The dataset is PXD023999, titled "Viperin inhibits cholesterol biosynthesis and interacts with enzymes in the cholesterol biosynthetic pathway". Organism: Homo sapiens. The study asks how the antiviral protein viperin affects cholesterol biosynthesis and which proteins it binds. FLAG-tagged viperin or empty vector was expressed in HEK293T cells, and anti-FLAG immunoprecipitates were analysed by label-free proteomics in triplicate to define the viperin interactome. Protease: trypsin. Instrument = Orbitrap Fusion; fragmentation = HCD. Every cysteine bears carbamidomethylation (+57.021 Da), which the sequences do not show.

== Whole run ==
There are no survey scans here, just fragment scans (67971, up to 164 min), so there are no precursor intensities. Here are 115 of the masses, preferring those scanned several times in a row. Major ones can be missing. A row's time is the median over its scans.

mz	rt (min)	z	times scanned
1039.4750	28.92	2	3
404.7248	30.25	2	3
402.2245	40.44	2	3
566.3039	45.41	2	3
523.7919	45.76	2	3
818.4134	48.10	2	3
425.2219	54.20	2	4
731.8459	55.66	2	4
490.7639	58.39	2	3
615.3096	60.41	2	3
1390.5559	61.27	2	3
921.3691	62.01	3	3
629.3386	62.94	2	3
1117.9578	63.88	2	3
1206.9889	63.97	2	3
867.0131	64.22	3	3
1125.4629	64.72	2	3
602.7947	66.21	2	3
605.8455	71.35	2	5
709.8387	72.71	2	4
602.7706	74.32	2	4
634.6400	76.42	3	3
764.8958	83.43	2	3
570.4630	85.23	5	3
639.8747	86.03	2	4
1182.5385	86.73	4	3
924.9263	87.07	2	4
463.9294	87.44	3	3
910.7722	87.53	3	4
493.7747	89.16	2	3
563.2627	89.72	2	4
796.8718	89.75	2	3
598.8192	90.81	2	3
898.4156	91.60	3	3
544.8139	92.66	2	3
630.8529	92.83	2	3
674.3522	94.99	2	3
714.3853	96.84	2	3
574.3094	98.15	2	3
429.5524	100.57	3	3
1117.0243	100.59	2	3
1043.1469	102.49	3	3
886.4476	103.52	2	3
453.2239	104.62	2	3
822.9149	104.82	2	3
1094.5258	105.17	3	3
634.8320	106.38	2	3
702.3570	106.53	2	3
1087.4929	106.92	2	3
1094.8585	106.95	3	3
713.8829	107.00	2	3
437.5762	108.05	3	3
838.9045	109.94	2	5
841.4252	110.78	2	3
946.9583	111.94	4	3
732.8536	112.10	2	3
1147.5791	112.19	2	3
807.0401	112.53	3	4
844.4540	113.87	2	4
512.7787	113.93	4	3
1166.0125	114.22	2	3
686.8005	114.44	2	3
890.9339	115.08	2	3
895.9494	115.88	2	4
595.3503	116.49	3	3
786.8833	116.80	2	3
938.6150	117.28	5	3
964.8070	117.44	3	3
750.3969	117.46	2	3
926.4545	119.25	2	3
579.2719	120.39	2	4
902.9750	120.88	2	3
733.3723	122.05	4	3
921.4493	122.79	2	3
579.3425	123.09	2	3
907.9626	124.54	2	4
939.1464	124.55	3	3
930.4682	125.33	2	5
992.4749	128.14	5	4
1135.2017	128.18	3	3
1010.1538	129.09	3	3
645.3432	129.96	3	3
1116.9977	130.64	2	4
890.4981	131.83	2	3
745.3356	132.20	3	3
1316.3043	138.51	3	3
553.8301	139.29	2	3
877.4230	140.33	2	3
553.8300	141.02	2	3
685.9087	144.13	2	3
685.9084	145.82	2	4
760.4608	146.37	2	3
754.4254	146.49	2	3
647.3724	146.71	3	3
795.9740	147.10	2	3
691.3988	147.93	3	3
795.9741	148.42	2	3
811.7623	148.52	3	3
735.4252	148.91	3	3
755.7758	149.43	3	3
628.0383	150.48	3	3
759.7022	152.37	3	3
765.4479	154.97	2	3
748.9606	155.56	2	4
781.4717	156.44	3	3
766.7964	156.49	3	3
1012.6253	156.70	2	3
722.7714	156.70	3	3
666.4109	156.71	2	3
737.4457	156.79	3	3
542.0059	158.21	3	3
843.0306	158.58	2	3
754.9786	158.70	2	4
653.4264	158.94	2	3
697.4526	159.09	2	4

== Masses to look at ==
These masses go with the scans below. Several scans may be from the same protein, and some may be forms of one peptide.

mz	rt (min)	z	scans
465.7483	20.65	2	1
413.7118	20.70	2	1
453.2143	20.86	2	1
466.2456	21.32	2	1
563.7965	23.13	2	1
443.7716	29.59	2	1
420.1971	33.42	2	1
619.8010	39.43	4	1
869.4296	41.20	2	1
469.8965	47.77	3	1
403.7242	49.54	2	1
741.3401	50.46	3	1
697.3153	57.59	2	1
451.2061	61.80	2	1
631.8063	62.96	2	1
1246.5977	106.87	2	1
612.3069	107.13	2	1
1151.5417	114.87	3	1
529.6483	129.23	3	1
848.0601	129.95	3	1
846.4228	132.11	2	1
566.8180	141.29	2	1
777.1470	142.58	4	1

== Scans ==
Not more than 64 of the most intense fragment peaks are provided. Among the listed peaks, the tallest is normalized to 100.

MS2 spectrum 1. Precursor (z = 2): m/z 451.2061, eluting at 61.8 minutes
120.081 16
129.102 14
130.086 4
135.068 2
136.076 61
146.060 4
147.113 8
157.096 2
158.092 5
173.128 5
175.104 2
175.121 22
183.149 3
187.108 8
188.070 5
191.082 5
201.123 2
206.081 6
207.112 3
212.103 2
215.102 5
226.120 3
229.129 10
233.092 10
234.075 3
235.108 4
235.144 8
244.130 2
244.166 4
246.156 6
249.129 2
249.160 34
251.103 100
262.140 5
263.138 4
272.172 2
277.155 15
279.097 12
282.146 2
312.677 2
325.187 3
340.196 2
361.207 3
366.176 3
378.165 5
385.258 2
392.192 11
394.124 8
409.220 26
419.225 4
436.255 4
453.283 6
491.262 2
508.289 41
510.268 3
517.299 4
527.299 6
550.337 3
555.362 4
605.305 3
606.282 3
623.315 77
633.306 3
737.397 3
Possible peptides:
#1 DYDVYAR (confidence 0.99)
Fragment annotation: {"136.076": "imm. Y", "158.092": "y1-NH3", "175.121": "y1", "187.108": "DV-CO internal", "207.112": "YA-CO internal", "215.102": "DV internal", "229.129": "y2-NH3", "235.108": "YA internal", "235.144": "VY-CO internal", "246.156": "y2", "251.103": "a2", "263.138": "VY internal", "279.097": "b2", "378.165": "YDV internal", "392.192": "y3-NH3", "394.124": "b3", "409.220": "y3", "491.262": "y4-NH3", "508.289": "y4", "605.305": "y5-H2O", "623.315": "y5"}

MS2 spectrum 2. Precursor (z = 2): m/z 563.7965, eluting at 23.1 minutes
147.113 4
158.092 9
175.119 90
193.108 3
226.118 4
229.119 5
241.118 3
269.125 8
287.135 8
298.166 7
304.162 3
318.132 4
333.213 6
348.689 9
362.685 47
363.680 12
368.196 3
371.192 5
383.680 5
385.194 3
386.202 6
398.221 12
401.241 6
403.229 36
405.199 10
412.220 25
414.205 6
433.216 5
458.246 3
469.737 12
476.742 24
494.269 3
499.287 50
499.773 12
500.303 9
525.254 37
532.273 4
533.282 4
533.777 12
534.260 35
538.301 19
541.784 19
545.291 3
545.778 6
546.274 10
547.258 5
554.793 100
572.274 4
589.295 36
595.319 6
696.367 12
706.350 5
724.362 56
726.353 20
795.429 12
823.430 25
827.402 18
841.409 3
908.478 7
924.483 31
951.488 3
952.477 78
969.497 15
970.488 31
Possible peptides:
#1 EK(me3)THGEVER (confidence 0.90)
Fragment annotation: {"158.092": "y1-NH3", "175.119": "y1", "229.119": "EV internal", "287.135": "y2-NH3", "298.166": "b5++", "304.162": "y2", "362.685": "b6++", "363.680": "y6++", "386.202": "y3-NH3", "401.241": "b3", "403.229": "y3", "405.199": "y7-H2O++", "412.220": "b7++", "414.205": "y7++", "476.742": "b8++", "532.273": "y4", "538.301": "b4", "554.793": "p-H2O++", "572.274": "y5-NH3", "589.295": "y5", "595.319": "b5", "696.367": "a6", "706.350": "b6-H2O", "724.362": "b6", "726.353": "y6", "823.430": "b7", "827.402": "y7", "924.483": "a8", "952.477": "b8"}

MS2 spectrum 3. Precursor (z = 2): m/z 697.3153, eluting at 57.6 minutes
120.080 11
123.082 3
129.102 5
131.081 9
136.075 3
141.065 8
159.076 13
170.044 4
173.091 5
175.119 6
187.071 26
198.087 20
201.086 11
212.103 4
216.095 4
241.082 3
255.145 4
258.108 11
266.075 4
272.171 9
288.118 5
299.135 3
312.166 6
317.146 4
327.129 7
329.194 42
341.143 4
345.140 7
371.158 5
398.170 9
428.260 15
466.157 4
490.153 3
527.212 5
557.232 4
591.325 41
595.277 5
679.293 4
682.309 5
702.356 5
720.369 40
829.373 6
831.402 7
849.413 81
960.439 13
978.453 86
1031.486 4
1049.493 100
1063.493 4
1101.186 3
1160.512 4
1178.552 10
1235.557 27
Possible peptides:
#1 GTGEAEEEYVGPR (confidence 0.99)
Fragment annotation: {"131.081": "a2", "136.075": "imm. Y", "141.065": "b2-H2O", "159.076": "b2", "173.091": "EA-CO internal", "175.119": "y1", "187.071": "GE internal", "198.087": "b3-H2O", "201.086": "EA internal", "216.095": "b3", "255.145": "y2-NH3", "258.108": "GEA internal", "272.171": "y2", "288.118": "TGE internal", "312.166": "y3-NH3", "317.146": "a4", "327.129": "b4-H2O", "329.194": "y3", "345.140": "b4", "398.170": "b5-H2O", "428.260": "y4", "527.212": "b6-H2O", "591.325": "y5", "702.356": "y6-H2O", "720.369": "y6", "831.402": "y7-H2O", "849.413": "y7", "960.439": "y8-H2O", "978.453": "y8", "1031.486": "y9-H2O", "1049.493": "y9", "1160.512": "y10-H2O", "1235.557": "y11"}

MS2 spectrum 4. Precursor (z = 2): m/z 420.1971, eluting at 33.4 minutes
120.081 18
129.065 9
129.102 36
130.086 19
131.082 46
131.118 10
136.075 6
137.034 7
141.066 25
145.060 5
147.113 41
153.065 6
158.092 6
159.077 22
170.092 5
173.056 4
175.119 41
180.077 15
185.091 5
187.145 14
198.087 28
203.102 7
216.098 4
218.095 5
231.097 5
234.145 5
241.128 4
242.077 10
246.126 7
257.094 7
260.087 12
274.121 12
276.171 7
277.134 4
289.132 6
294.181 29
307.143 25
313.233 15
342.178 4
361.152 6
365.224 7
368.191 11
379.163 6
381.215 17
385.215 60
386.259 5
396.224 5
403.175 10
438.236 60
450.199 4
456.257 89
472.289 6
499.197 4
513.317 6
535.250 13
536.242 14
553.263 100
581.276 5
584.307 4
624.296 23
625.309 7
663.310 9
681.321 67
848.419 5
Possible peptides:
#1 GTGAN(deam)GSFK (confidence 0.99)
Fragment annotation: {"120.081": "imm. F", "129.065": "GA internal", "129.102": "y1-H2O", "130.086": "y1-NH3", "131.082": "a2", "141.066": "b2-H2O", "145.060": "GS internal", "147.113": "y1", "159.077": "b2", "173.056": "N(deam)G internal", "198.087": "b3-H2O", "216.098": "b3", "242.077": "N(deam)GS-H2O internal", "260.087": "N(deam)GS internal", "276.171": "y2-H2O", "277.134": "y5++", "294.181": "y2", "381.215": "y3", "438.236": "y4", "535.250": "y5-H2O", "553.263": "y5", "624.296": "y6", "663.310": "y7-H2O", "681.321": "y7"}

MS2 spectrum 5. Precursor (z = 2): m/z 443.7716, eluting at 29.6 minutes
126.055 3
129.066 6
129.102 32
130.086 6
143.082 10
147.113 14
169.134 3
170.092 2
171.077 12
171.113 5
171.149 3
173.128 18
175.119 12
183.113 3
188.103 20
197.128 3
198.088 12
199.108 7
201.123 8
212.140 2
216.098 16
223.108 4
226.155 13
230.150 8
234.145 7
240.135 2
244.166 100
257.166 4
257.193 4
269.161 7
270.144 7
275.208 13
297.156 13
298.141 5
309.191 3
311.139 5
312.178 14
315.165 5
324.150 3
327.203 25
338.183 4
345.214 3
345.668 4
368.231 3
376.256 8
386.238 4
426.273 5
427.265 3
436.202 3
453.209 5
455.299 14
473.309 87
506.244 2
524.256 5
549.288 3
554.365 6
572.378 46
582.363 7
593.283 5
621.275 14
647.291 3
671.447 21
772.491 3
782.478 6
Possible peptides:
#1 NTVVPTKK (confidence 0.99)
Fragment annotation: {"129.102": "y1-H2O", "130.086": "y1-NH3", "147.113": "y1", "169.134": "VP-CO internal", "171.113": "PT-CO internal", "173.128": "TV-CO internal", "183.113": "TV-H2O internal", "188.103": "a2", "197.128": "VP internal", "198.088": "b2-H2O", "199.108": "PT internal", "201.123": "TV internal", "212.140": "TK-H2O internal", "216.098": "b2", "230.150": "TK internal", "275.208": "y2", "297.156": "b3-H2O", "298.141": "b3-NH3", "309.191": "PTK-H2O internal", "315.165": "b3", "327.203": "PTK internal", "376.256": "y3", "426.273": "VPTK internal", "455.299": "y4-H2O", "473.309": "y4", "554.365": "y5-H2O", "572.378": "y5", "671.447": "y6", "772.491": "y7"}

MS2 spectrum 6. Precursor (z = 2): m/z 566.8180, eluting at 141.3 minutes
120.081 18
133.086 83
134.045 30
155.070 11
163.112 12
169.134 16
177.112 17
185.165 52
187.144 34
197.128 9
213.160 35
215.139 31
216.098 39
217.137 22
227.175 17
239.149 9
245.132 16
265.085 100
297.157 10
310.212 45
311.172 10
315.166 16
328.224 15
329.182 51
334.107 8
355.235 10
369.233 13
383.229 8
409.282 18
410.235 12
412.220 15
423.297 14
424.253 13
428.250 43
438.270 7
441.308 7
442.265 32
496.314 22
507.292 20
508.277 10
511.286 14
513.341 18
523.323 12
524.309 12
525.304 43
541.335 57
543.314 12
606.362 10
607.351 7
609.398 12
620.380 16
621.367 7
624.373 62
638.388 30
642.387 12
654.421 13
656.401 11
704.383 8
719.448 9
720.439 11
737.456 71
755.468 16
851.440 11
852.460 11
Possible peptides:
#1 IVSQLLTLMD (confidence 0.99)
Fragment annotation: {"134.045": "y1", "185.165": "a2", "213.160": "b2", "265.085": "y2", "297.157": "VSQ-H2O internal", "310.212": "LLT-H2O internal", "311.172": "SQL-H2O internal", "315.166": "VSQ internal", "328.224": "LLT internal", "329.182": "SQL internal", "355.235": "QLL internal", "410.235": "b4-H2O", "428.250": "b4", "441.308": "LLTL internal", "442.265": "SQLL internal", "513.341": "a5", "523.323": "b5-H2O", "524.309": "b5-NH3", "541.335": "b5", "654.421": "b6", "737.456": "b7-H2O", "755.468": "b7"}

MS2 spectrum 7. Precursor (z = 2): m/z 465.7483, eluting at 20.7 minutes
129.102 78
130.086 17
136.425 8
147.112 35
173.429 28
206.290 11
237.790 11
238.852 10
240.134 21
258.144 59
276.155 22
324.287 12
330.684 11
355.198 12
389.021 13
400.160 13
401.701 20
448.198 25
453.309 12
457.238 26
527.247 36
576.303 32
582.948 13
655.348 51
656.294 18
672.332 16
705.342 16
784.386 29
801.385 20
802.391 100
Possible peptides:
#1 KPEKGDEK (confidence 0.99)
Fragment annotation: {"129.102": "y1-H2O", "130.086": "y1-NH3", "147.112": "y1", "258.144": "y2-H2O", "276.155": "y2", "355.198": "b3", "401.701": "y7++", "448.198": "y4", "457.238": "p-NH3++", "527.247": "PEKGD internal", "576.303": "y5", "655.348": "b6", "656.294": "PEKGDE internal", "705.342": "y6", "784.386": "b7", "802.391": "y7"}

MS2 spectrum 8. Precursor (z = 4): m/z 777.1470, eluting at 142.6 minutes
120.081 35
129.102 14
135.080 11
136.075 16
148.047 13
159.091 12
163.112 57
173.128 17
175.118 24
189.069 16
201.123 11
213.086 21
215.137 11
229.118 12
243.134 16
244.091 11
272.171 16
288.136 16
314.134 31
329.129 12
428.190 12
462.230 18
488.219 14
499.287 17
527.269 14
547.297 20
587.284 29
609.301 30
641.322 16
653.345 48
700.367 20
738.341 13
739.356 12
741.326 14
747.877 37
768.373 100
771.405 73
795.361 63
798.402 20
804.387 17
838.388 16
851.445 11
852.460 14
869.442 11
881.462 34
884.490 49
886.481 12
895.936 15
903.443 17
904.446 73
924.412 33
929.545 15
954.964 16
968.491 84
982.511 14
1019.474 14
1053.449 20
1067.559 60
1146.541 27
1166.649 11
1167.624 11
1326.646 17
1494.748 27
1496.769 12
Possible peptides:
#1 MGVEAVIALLEATPDTPACVVSLN(deam)GNHAVR (confidence 0.99)
Fragment annotation: {"173.128": "SL-CO internal", "175.118": "y1", "189.069": "b2", "201.123": "SL internal", "213.086": "PD internal", "215.137": "LE-CO internal", "229.118": "VE internal", "243.134": "LE internal", "288.136": "b3", "314.134": "TPD internal", "329.129": "PAC internal", "488.219": "b5", "587.284": "b6", "653.345": "y6", "700.367": "b7", "739.356": "y14-NH3++", "747.877": "y14++", "768.373": "y7", "771.405": "b8", "798.402": "y15++", "881.462": "y8", "884.490": "b9", "895.936": "y17-NH3++", "904.446": "y17++", "954.964": "y18++", "968.491": "y9", "1067.559": "y10", "1326.646": "y12", "1494.748": "y14"}

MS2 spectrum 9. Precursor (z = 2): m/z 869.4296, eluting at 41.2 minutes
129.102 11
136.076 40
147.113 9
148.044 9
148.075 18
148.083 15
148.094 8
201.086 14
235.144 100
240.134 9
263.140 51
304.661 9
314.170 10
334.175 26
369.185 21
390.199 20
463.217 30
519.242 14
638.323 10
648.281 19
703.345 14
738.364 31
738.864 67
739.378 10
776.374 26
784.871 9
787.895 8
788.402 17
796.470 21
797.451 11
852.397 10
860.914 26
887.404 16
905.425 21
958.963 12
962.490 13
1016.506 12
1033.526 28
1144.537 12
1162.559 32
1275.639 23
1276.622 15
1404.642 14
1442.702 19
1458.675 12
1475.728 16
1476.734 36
Possible peptides:
#1 YVAEIEKEKEENEK (confidence 0.99)
Fragment annotation: {"129.102": "y1-H2O", "136.076": "imm. Y", "147.113": "y1", "201.086": "AE internal", "235.144": "a2", "263.140": "b2", "314.170": "AEI internal", "334.175": "b3", "390.199": "y3", "463.217": "b4", "519.242": "y4", "638.323": "y10++", "648.281": "y5", "738.364": "y12++", "776.374": "y6", "787.895": "y13++", "860.914": "p-NH3++", "887.404": "y7-H2O", "905.425": "y7", "962.490": "b8", "1016.506": "y8-NH3", "1033.526": "y8", "1144.537": "y9-H2O", "1162.559": "y9", "1275.639": "y10", "1458.675": "y12-NH3", "1475.728": "y12"}

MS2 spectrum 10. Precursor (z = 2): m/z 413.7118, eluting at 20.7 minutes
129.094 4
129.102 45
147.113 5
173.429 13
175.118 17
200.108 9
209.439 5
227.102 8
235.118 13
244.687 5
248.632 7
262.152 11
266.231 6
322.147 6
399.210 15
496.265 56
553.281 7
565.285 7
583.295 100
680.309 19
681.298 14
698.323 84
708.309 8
Possible peptides:
#1 KDSPHSR (confidence 0.99)
Fragment annotation: {"175.118": "y1", "227.102": "b2-NH3", "235.118": "PH internal", "248.632": "y4++", "262.152": "y2", "399.210": "y3", "496.265": "y4", "565.285": "y5-H2O", "583.295": "y5", "680.309": "y6-H2O", "681.298": "y6-NH3", "698.323": "y6"}

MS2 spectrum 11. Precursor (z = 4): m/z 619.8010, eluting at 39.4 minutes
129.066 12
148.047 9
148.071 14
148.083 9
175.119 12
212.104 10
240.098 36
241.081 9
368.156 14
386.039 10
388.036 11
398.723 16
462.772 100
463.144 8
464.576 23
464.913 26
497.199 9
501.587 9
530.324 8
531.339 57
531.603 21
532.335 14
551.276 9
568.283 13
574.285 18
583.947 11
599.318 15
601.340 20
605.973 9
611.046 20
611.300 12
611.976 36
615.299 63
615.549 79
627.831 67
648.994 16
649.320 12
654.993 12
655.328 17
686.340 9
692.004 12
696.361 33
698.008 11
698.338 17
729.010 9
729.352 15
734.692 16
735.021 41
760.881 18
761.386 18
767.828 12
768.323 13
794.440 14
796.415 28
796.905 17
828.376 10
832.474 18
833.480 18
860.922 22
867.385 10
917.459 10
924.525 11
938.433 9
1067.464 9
Possible peptides:
#1 QQQEELEAEHGTGDKPAAPRER (confidence 0.99)
Fragment annotation: {"175.119": "y1", "240.098": "b2-NH3", "368.156": "b3-NH3", "398.723": "y7++", "462.772": "y8++", "464.576": "y13+++", "464.913": "y13+++ 13C", "497.199": "b4-NH3", "574.285": "y16+++", "599.318": "y11++", "611.976": "y17+++", "615.299": "p-H2O++++", "615.549": "p-NH3++++", "627.831": "y12++", "654.993": "y18+++", "655.328": "y18+++ 13C", "696.361": "y13++", "698.008": "y19+++", "698.338": "y19+++ 13C", "760.881": "y14++", "761.386": "y14++ 13C", "767.828": "b14-H2O++", "768.323": "b14-NH3++", "860.922": "y16++", "867.385": "b7-H2O", "917.459": "y17++", "1067.464": "b9-H2O"}

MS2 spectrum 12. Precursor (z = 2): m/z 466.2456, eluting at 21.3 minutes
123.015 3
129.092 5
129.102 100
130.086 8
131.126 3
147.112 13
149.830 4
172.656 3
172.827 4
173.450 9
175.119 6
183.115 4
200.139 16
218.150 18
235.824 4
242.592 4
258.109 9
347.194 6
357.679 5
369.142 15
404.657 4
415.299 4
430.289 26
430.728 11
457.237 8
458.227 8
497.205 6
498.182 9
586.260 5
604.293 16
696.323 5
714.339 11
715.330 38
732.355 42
Possible peptides:
#1 AKQEQEAK (confidence 0.99)
Fragment annotation: {"129.102": "y1-H2O", "130.086": "y1-NH3", "147.112": "y1", "183.115": "b2-NH3", "200.139": "b2", "218.150": "y2", "258.109": "QE internal", "347.194": "y3", "357.679": "b6++", "430.728": "y7++", "457.237": "b4", "458.227": "y4-NH3", "604.293": "y5", "696.323": "b6-H2O", "714.339": "b6", "715.330": "y6-NH3", "732.355": "y6"}

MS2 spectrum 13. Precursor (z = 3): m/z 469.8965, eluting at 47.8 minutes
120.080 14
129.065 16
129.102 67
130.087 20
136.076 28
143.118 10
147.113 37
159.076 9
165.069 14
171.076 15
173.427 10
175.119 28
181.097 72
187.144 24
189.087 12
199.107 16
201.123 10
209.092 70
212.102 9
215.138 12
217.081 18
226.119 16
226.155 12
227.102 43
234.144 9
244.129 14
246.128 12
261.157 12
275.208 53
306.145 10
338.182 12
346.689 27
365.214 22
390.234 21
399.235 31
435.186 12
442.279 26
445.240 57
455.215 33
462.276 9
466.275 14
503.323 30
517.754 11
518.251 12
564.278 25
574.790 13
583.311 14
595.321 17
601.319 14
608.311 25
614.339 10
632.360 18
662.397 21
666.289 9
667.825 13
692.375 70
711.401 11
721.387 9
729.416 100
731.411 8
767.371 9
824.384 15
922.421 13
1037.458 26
Possible peptides:
#1 VGTIDDDPEYRK (confidence 0.98)
Fragment annotation: {"129.102": "a2", "130.087": "y1-NH3", "136.076": "imm. Y", "147.113": "y1", "338.182": "y5-NH3++", "346.689": "y5++", "466.275": "y3", "595.321": "y4", "692.375": "y5", "922.421": "y7", "1037.458": "y8"}

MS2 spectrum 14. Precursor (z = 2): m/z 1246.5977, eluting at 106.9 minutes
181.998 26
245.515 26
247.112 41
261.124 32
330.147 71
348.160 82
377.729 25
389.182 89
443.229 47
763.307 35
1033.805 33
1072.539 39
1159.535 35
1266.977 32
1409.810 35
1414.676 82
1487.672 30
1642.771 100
Possible peptides: unassigned

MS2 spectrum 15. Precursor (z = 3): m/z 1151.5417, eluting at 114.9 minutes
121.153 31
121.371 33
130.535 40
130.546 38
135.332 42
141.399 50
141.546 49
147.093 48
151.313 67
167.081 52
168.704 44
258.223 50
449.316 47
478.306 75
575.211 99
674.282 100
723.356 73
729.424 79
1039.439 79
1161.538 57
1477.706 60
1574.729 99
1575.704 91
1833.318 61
Possible peptides: no confident match

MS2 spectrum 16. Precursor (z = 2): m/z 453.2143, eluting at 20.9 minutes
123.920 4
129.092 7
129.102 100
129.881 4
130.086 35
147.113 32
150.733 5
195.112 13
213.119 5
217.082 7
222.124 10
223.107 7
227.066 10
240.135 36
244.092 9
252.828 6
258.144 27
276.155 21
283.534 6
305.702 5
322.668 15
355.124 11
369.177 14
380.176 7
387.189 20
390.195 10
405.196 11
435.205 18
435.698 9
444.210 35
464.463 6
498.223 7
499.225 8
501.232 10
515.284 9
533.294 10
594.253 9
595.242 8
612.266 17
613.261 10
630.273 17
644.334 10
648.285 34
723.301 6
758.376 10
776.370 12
Possible peptides:
#1 EDQKEEK (confidence 0.50)
#2 EKEENEK (confidence 0.35)
The evidence is split between these peptides.
Fragment annotation (top candidate): {"129.102": "y1-H2O", "130.086": "y1-NH3", "147.113": "y1", "217.082": "a2", "227.066": "b2-H2O", "244.092": "DQ internal", "258.144": "y2-H2O", "276.155": "y2", "322.668": "y5-NH3++", "355.124": "b3-H2O", "380.176": "y6-NH3++", "387.189": "y3-H2O", "405.196": "y3", "444.210": "p-H2O++", "501.232": "b4", "515.284": "y4-H2O", "533.294": "y4", "612.266": "b5-H2O", "630.273": "b5", "644.334": "y5-NH3", "758.376": "y6-H2O", "776.370": "y6"}

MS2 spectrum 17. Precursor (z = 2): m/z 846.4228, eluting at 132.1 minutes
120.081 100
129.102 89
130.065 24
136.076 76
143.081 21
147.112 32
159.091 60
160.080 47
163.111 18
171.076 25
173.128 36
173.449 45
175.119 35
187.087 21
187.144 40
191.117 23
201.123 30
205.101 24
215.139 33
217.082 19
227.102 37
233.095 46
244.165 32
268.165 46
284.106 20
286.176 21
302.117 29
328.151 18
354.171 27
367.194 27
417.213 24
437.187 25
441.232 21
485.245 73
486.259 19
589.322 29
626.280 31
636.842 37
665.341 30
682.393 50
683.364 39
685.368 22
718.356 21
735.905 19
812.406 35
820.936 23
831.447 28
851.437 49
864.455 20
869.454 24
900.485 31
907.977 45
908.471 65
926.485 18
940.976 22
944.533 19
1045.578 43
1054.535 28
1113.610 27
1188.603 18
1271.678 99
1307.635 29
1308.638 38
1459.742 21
Possible peptides:
#1 MTSTPETLLEEIEAK (confidence 0.99)
Fragment annotation: {"129.102": "y1-H2O", "147.112": "y1", "201.123": "y2-NH3", "205.101": "a2", "233.095": "b2", "302.117": "b3-H2O", "589.322": "y5", "718.356": "y6", "831.447": "y7", "944.533": "y8", "1045.578": "y9", "1271.678": "y11", "1459.742": "y13"}

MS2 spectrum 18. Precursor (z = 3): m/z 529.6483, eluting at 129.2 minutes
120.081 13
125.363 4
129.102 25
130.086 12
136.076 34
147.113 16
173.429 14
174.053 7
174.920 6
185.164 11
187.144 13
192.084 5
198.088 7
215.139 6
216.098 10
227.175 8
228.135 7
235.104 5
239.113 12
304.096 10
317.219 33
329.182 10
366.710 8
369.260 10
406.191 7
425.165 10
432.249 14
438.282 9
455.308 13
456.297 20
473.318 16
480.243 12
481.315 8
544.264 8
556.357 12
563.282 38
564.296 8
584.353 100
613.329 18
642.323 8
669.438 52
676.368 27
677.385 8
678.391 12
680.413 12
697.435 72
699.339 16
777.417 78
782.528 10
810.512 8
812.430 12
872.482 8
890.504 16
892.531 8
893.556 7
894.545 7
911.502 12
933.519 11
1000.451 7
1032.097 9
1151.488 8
Possible peptides:
#1 RIVSQLLTLMDGLK (confidence 0.99)
Fragment annotation: {"129.102": "y1-H2O", "130.086": "y1-NH3", "147.113": "y1", "187.144": "LT-CO internal", "198.088": "SQ-H2O internal", "215.139": "LT internal", "216.098": "SQ internal", "227.175": "LL internal", "304.096": "MDG internal", "317.219": "y3", "329.182": "SQL internal", "369.260": "b3", "432.249": "y4", "438.282": "b4-H2O", "456.297": "b4", "556.357": "a5", "563.282": "y5", "584.353": "b5", "669.438": "a6", "676.368": "y6", "680.413": "b6-NH3", "697.435": "b6", "777.417": "y7", "782.528": "a7", "810.512": "b7", "872.482": "y8-H2O", "890.504": "y8", "893.556": "b8-H2O", "894.545": "b8-NH3"}

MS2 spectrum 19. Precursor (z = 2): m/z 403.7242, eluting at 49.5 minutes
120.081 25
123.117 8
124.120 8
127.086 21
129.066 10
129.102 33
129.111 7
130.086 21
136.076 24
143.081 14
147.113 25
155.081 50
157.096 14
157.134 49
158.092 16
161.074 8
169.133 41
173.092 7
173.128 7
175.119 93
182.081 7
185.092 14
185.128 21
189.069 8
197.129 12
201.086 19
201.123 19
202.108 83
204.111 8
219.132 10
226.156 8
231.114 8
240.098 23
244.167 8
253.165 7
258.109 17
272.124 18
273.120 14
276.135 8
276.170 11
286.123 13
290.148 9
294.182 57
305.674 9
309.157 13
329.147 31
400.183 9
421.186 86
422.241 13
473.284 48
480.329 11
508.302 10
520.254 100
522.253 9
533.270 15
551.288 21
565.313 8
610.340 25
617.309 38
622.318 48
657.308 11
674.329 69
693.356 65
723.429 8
Possible peptides:
#1 LAAEQFK (confidence 0.99)
Fragment annotation: {"120.081": "imm. F", "129.102": "y1-H2O", "130.086": "y1-NH3", "147.113": "y1", "157.134": "a2", "185.128": "b2", "272.124": "AAE internal", "276.170": "y2-H2O", "294.182": "y2", "329.147": "AEQ internal", "400.183": "AAEQ internal", "422.241": "y3", "533.270": "y4-H2O", "551.288": "y4", "622.318": "y5", "693.356": "y6"}
Probable co-eluting peptide: MGPVMDR (2+), giving y1 175.119, b2 189.069, b3 286.123, y2 290.148, y3 421.186, y4 520.254, y5 617.309, y6 674.329

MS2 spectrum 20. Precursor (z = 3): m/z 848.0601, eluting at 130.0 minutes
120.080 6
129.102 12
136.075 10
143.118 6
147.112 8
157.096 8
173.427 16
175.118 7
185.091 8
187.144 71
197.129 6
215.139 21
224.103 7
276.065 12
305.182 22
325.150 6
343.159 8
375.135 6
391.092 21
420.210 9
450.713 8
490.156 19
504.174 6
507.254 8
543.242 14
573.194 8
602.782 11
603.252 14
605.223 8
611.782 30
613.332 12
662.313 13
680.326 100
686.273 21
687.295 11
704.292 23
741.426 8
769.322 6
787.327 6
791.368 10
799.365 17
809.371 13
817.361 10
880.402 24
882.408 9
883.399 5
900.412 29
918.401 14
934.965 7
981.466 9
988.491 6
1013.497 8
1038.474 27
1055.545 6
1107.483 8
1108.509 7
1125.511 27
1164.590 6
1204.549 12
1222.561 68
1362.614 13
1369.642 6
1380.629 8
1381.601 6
Possible peptides:
#1 TIDCDVITLMGTPSGTAEPYDGTK (confidence 0.99)
Fragment annotation: {"129.102": "y1-H2O", "136.075": "imm. Y", "147.112": "y1", "157.096": "PS-CO internal", "185.091": "PS internal", "187.144": "a2", "197.129": "b2-H2O", "215.139": "b2", "276.065": "DC internal", "305.182": "y3", "343.159": "GTPS internal", "375.135": "CDV internal", "391.092": "DCD internal", "420.210": "y4", "504.174": "IDCD internal", "543.242": "PSGTAE internal", "602.782": "y12-H2O++", "605.223": "b5", "611.782": "y12++", "662.313": "y13++", "680.326": "y6", "686.273": "b6-H2O", "704.292": "b6", "799.365": "b7-H2O", "809.371": "y7", "880.402": "y8", "900.412": "b8-H2O", "1013.497": "b9-H2O", "1038.474": "y10", "1107.483": "y11-H2O", "1125.511": "y11", "1204.549": "y12-H2O", "1222.561": "y12", "1362.614": "y14-H2O", "1380.629": "y14"}

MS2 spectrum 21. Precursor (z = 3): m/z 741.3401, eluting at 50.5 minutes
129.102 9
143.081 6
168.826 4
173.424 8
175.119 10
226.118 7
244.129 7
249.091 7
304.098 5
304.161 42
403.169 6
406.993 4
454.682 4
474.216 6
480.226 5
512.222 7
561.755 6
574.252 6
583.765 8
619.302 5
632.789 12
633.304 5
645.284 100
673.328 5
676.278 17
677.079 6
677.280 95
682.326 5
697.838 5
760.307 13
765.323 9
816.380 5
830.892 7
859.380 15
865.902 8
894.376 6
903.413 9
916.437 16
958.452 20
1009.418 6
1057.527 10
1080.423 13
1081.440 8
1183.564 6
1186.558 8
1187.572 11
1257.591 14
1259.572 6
Possible peptides:
#1 AATM(ox)TAAGHHAEVVVDPEDER (confidence 0.99)
Fragment annotation: {"143.081": "b2", "175.119": "y1", "226.118": "b3-H2O", "244.129": "b3", "249.091": "TM(ox) internal", "304.161": "y2", "474.216": "b10-H2O++", "574.252": "b12-H2O++", "632.789": "b13++", "645.284": "y5", "673.328": "b14-H2O++", "682.326": "b14++", "697.838": "y12++", "760.307": "y6", "859.380": "y7", "865.902": "y16++", "916.437": "y17++", "958.452": "y8", "1057.527": "y9", "1186.558": "y10", "1257.591": "y11"}

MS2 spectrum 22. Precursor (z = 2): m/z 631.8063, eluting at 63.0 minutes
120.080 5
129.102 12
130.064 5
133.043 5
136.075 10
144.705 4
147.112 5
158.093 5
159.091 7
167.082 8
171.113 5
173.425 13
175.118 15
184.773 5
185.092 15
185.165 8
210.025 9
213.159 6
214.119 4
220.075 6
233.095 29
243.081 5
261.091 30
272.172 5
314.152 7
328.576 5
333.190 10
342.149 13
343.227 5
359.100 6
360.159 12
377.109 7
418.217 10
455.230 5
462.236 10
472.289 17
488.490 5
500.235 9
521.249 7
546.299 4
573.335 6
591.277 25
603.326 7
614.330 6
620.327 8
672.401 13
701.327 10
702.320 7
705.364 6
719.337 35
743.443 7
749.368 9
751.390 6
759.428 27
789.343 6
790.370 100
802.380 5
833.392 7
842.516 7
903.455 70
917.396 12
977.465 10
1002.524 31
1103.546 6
Possible peptides:
#1 EMVLAQEESAR (confidence 0.99)
Fragment annotation: {"158.093": "y1-NH3", "175.118": "y1", "185.165": "VL-CO internal", "213.159": "VL internal", "233.095": "a2", "243.081": "b2-H2O", "261.091": "b2", "333.190": "y3", "342.149": "b3-H2O", "360.159": "b3", "455.230": "b4-H2O", "462.236": "y4", "591.277": "y5", "701.327": "y6-H2O", "719.337": "y6", "790.370": "y7", "903.455": "y8", "1002.524": "y9"}

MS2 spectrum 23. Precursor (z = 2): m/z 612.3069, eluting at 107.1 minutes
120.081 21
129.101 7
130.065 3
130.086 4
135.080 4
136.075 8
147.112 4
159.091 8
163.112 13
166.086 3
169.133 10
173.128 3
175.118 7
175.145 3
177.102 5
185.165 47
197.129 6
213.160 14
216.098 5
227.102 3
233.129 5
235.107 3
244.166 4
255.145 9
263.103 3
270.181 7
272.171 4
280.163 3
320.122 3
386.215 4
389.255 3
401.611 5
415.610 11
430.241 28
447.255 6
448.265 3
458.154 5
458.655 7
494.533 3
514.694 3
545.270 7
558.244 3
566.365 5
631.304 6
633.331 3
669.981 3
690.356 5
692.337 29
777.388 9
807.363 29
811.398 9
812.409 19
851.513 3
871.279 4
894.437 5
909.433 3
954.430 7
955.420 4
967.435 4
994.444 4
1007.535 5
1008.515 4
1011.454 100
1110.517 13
Possible peptides:
#1 IVGFDFDGTPR (confidence 0.99)
Fragment annotation: {"120.081": "imm. F", "175.118": "y1", "185.165": "a2", "213.160": "b2", "235.107": "FD-CO internal", "255.145": "y2-NH3", "263.103": "FD internal", "270.181": "b3", "272.171": "y2", "320.122": "GFD internal", "430.241": "y4", "545.270": "y5", "692.337": "y6", "807.363": "y7", "954.430": "y8", "1011.454": "y9", "1110.517": "y10"}

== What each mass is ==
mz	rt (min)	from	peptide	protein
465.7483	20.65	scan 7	KPEKGDEK	UPF3B
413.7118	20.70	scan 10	KDSPHSR	PPHLN1
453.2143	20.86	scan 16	EDQKEEK (uncertain)	-
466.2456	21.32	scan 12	AKQEQEAK	SSB
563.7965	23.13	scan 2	EK(me3)THGEVER	VCP
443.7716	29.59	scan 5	NTVVPTKK	HSPA5
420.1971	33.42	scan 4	GTGAN(deam)GSFK	H1-10
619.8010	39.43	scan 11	QQQEELEAEHGTGDKPAAPRER	BYSL
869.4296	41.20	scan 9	YVAEIEKEKEENEK	PSMA7
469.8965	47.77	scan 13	VGTIDDDPEYRK	UPF3B
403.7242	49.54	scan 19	LAAEQFK	AKAP8
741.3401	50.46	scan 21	AATM(ox)TAAGHHAEVVVDPEDER	BYSL
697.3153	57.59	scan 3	GTGEAEEEYVGPR	BYSL
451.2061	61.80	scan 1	DYDVYAR	PCYT1A (or a close relative)
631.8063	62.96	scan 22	EMVLAQEESAR	ERC1
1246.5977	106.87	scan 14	unassigned	-
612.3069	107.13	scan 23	IVGFDFDGTPR	PSMA7
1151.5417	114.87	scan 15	unassigned	-
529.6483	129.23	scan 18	RIVSQLLTLMDGLK	VCP
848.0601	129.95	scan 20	TIDCDVITLMGTPSGTAEPYDGTK	BSDC1
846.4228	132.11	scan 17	MTSTPETLLEEIEAK	UPF3B
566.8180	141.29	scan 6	IVSQLLTLMD	VCP
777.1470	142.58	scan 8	MGVEAVIALLEATPDTPACVVSLN(deam)GNHAVR	PFKP

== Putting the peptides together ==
- Scans 2, 6 and 18: 3 peptides of Transitional endoplasmic reticulum ATPase (VCP, P55072). These scans cover residues 314-336 of its 806 residues.
- Scans 3, 11 and 21: 3 peptides of Bystin (BYSL, Q13895). These scans cover residues 41-53, 64-85 and 111-131 of its 437 residues.
- Scans 7, 13 and 17: 3 peptides of Regulator of nonsense transcripts 3B (UPF3B, Q9BZI7). These scans cover residues 151-162, 174-188 and 286-293 of its 483 residues.
- Scans 9 and 23: 2 peptides of Proteasome subunit alpha type-7 (PSMA7, O14818). These scans cover residues 133-143 and 228-241 of its 248 residues.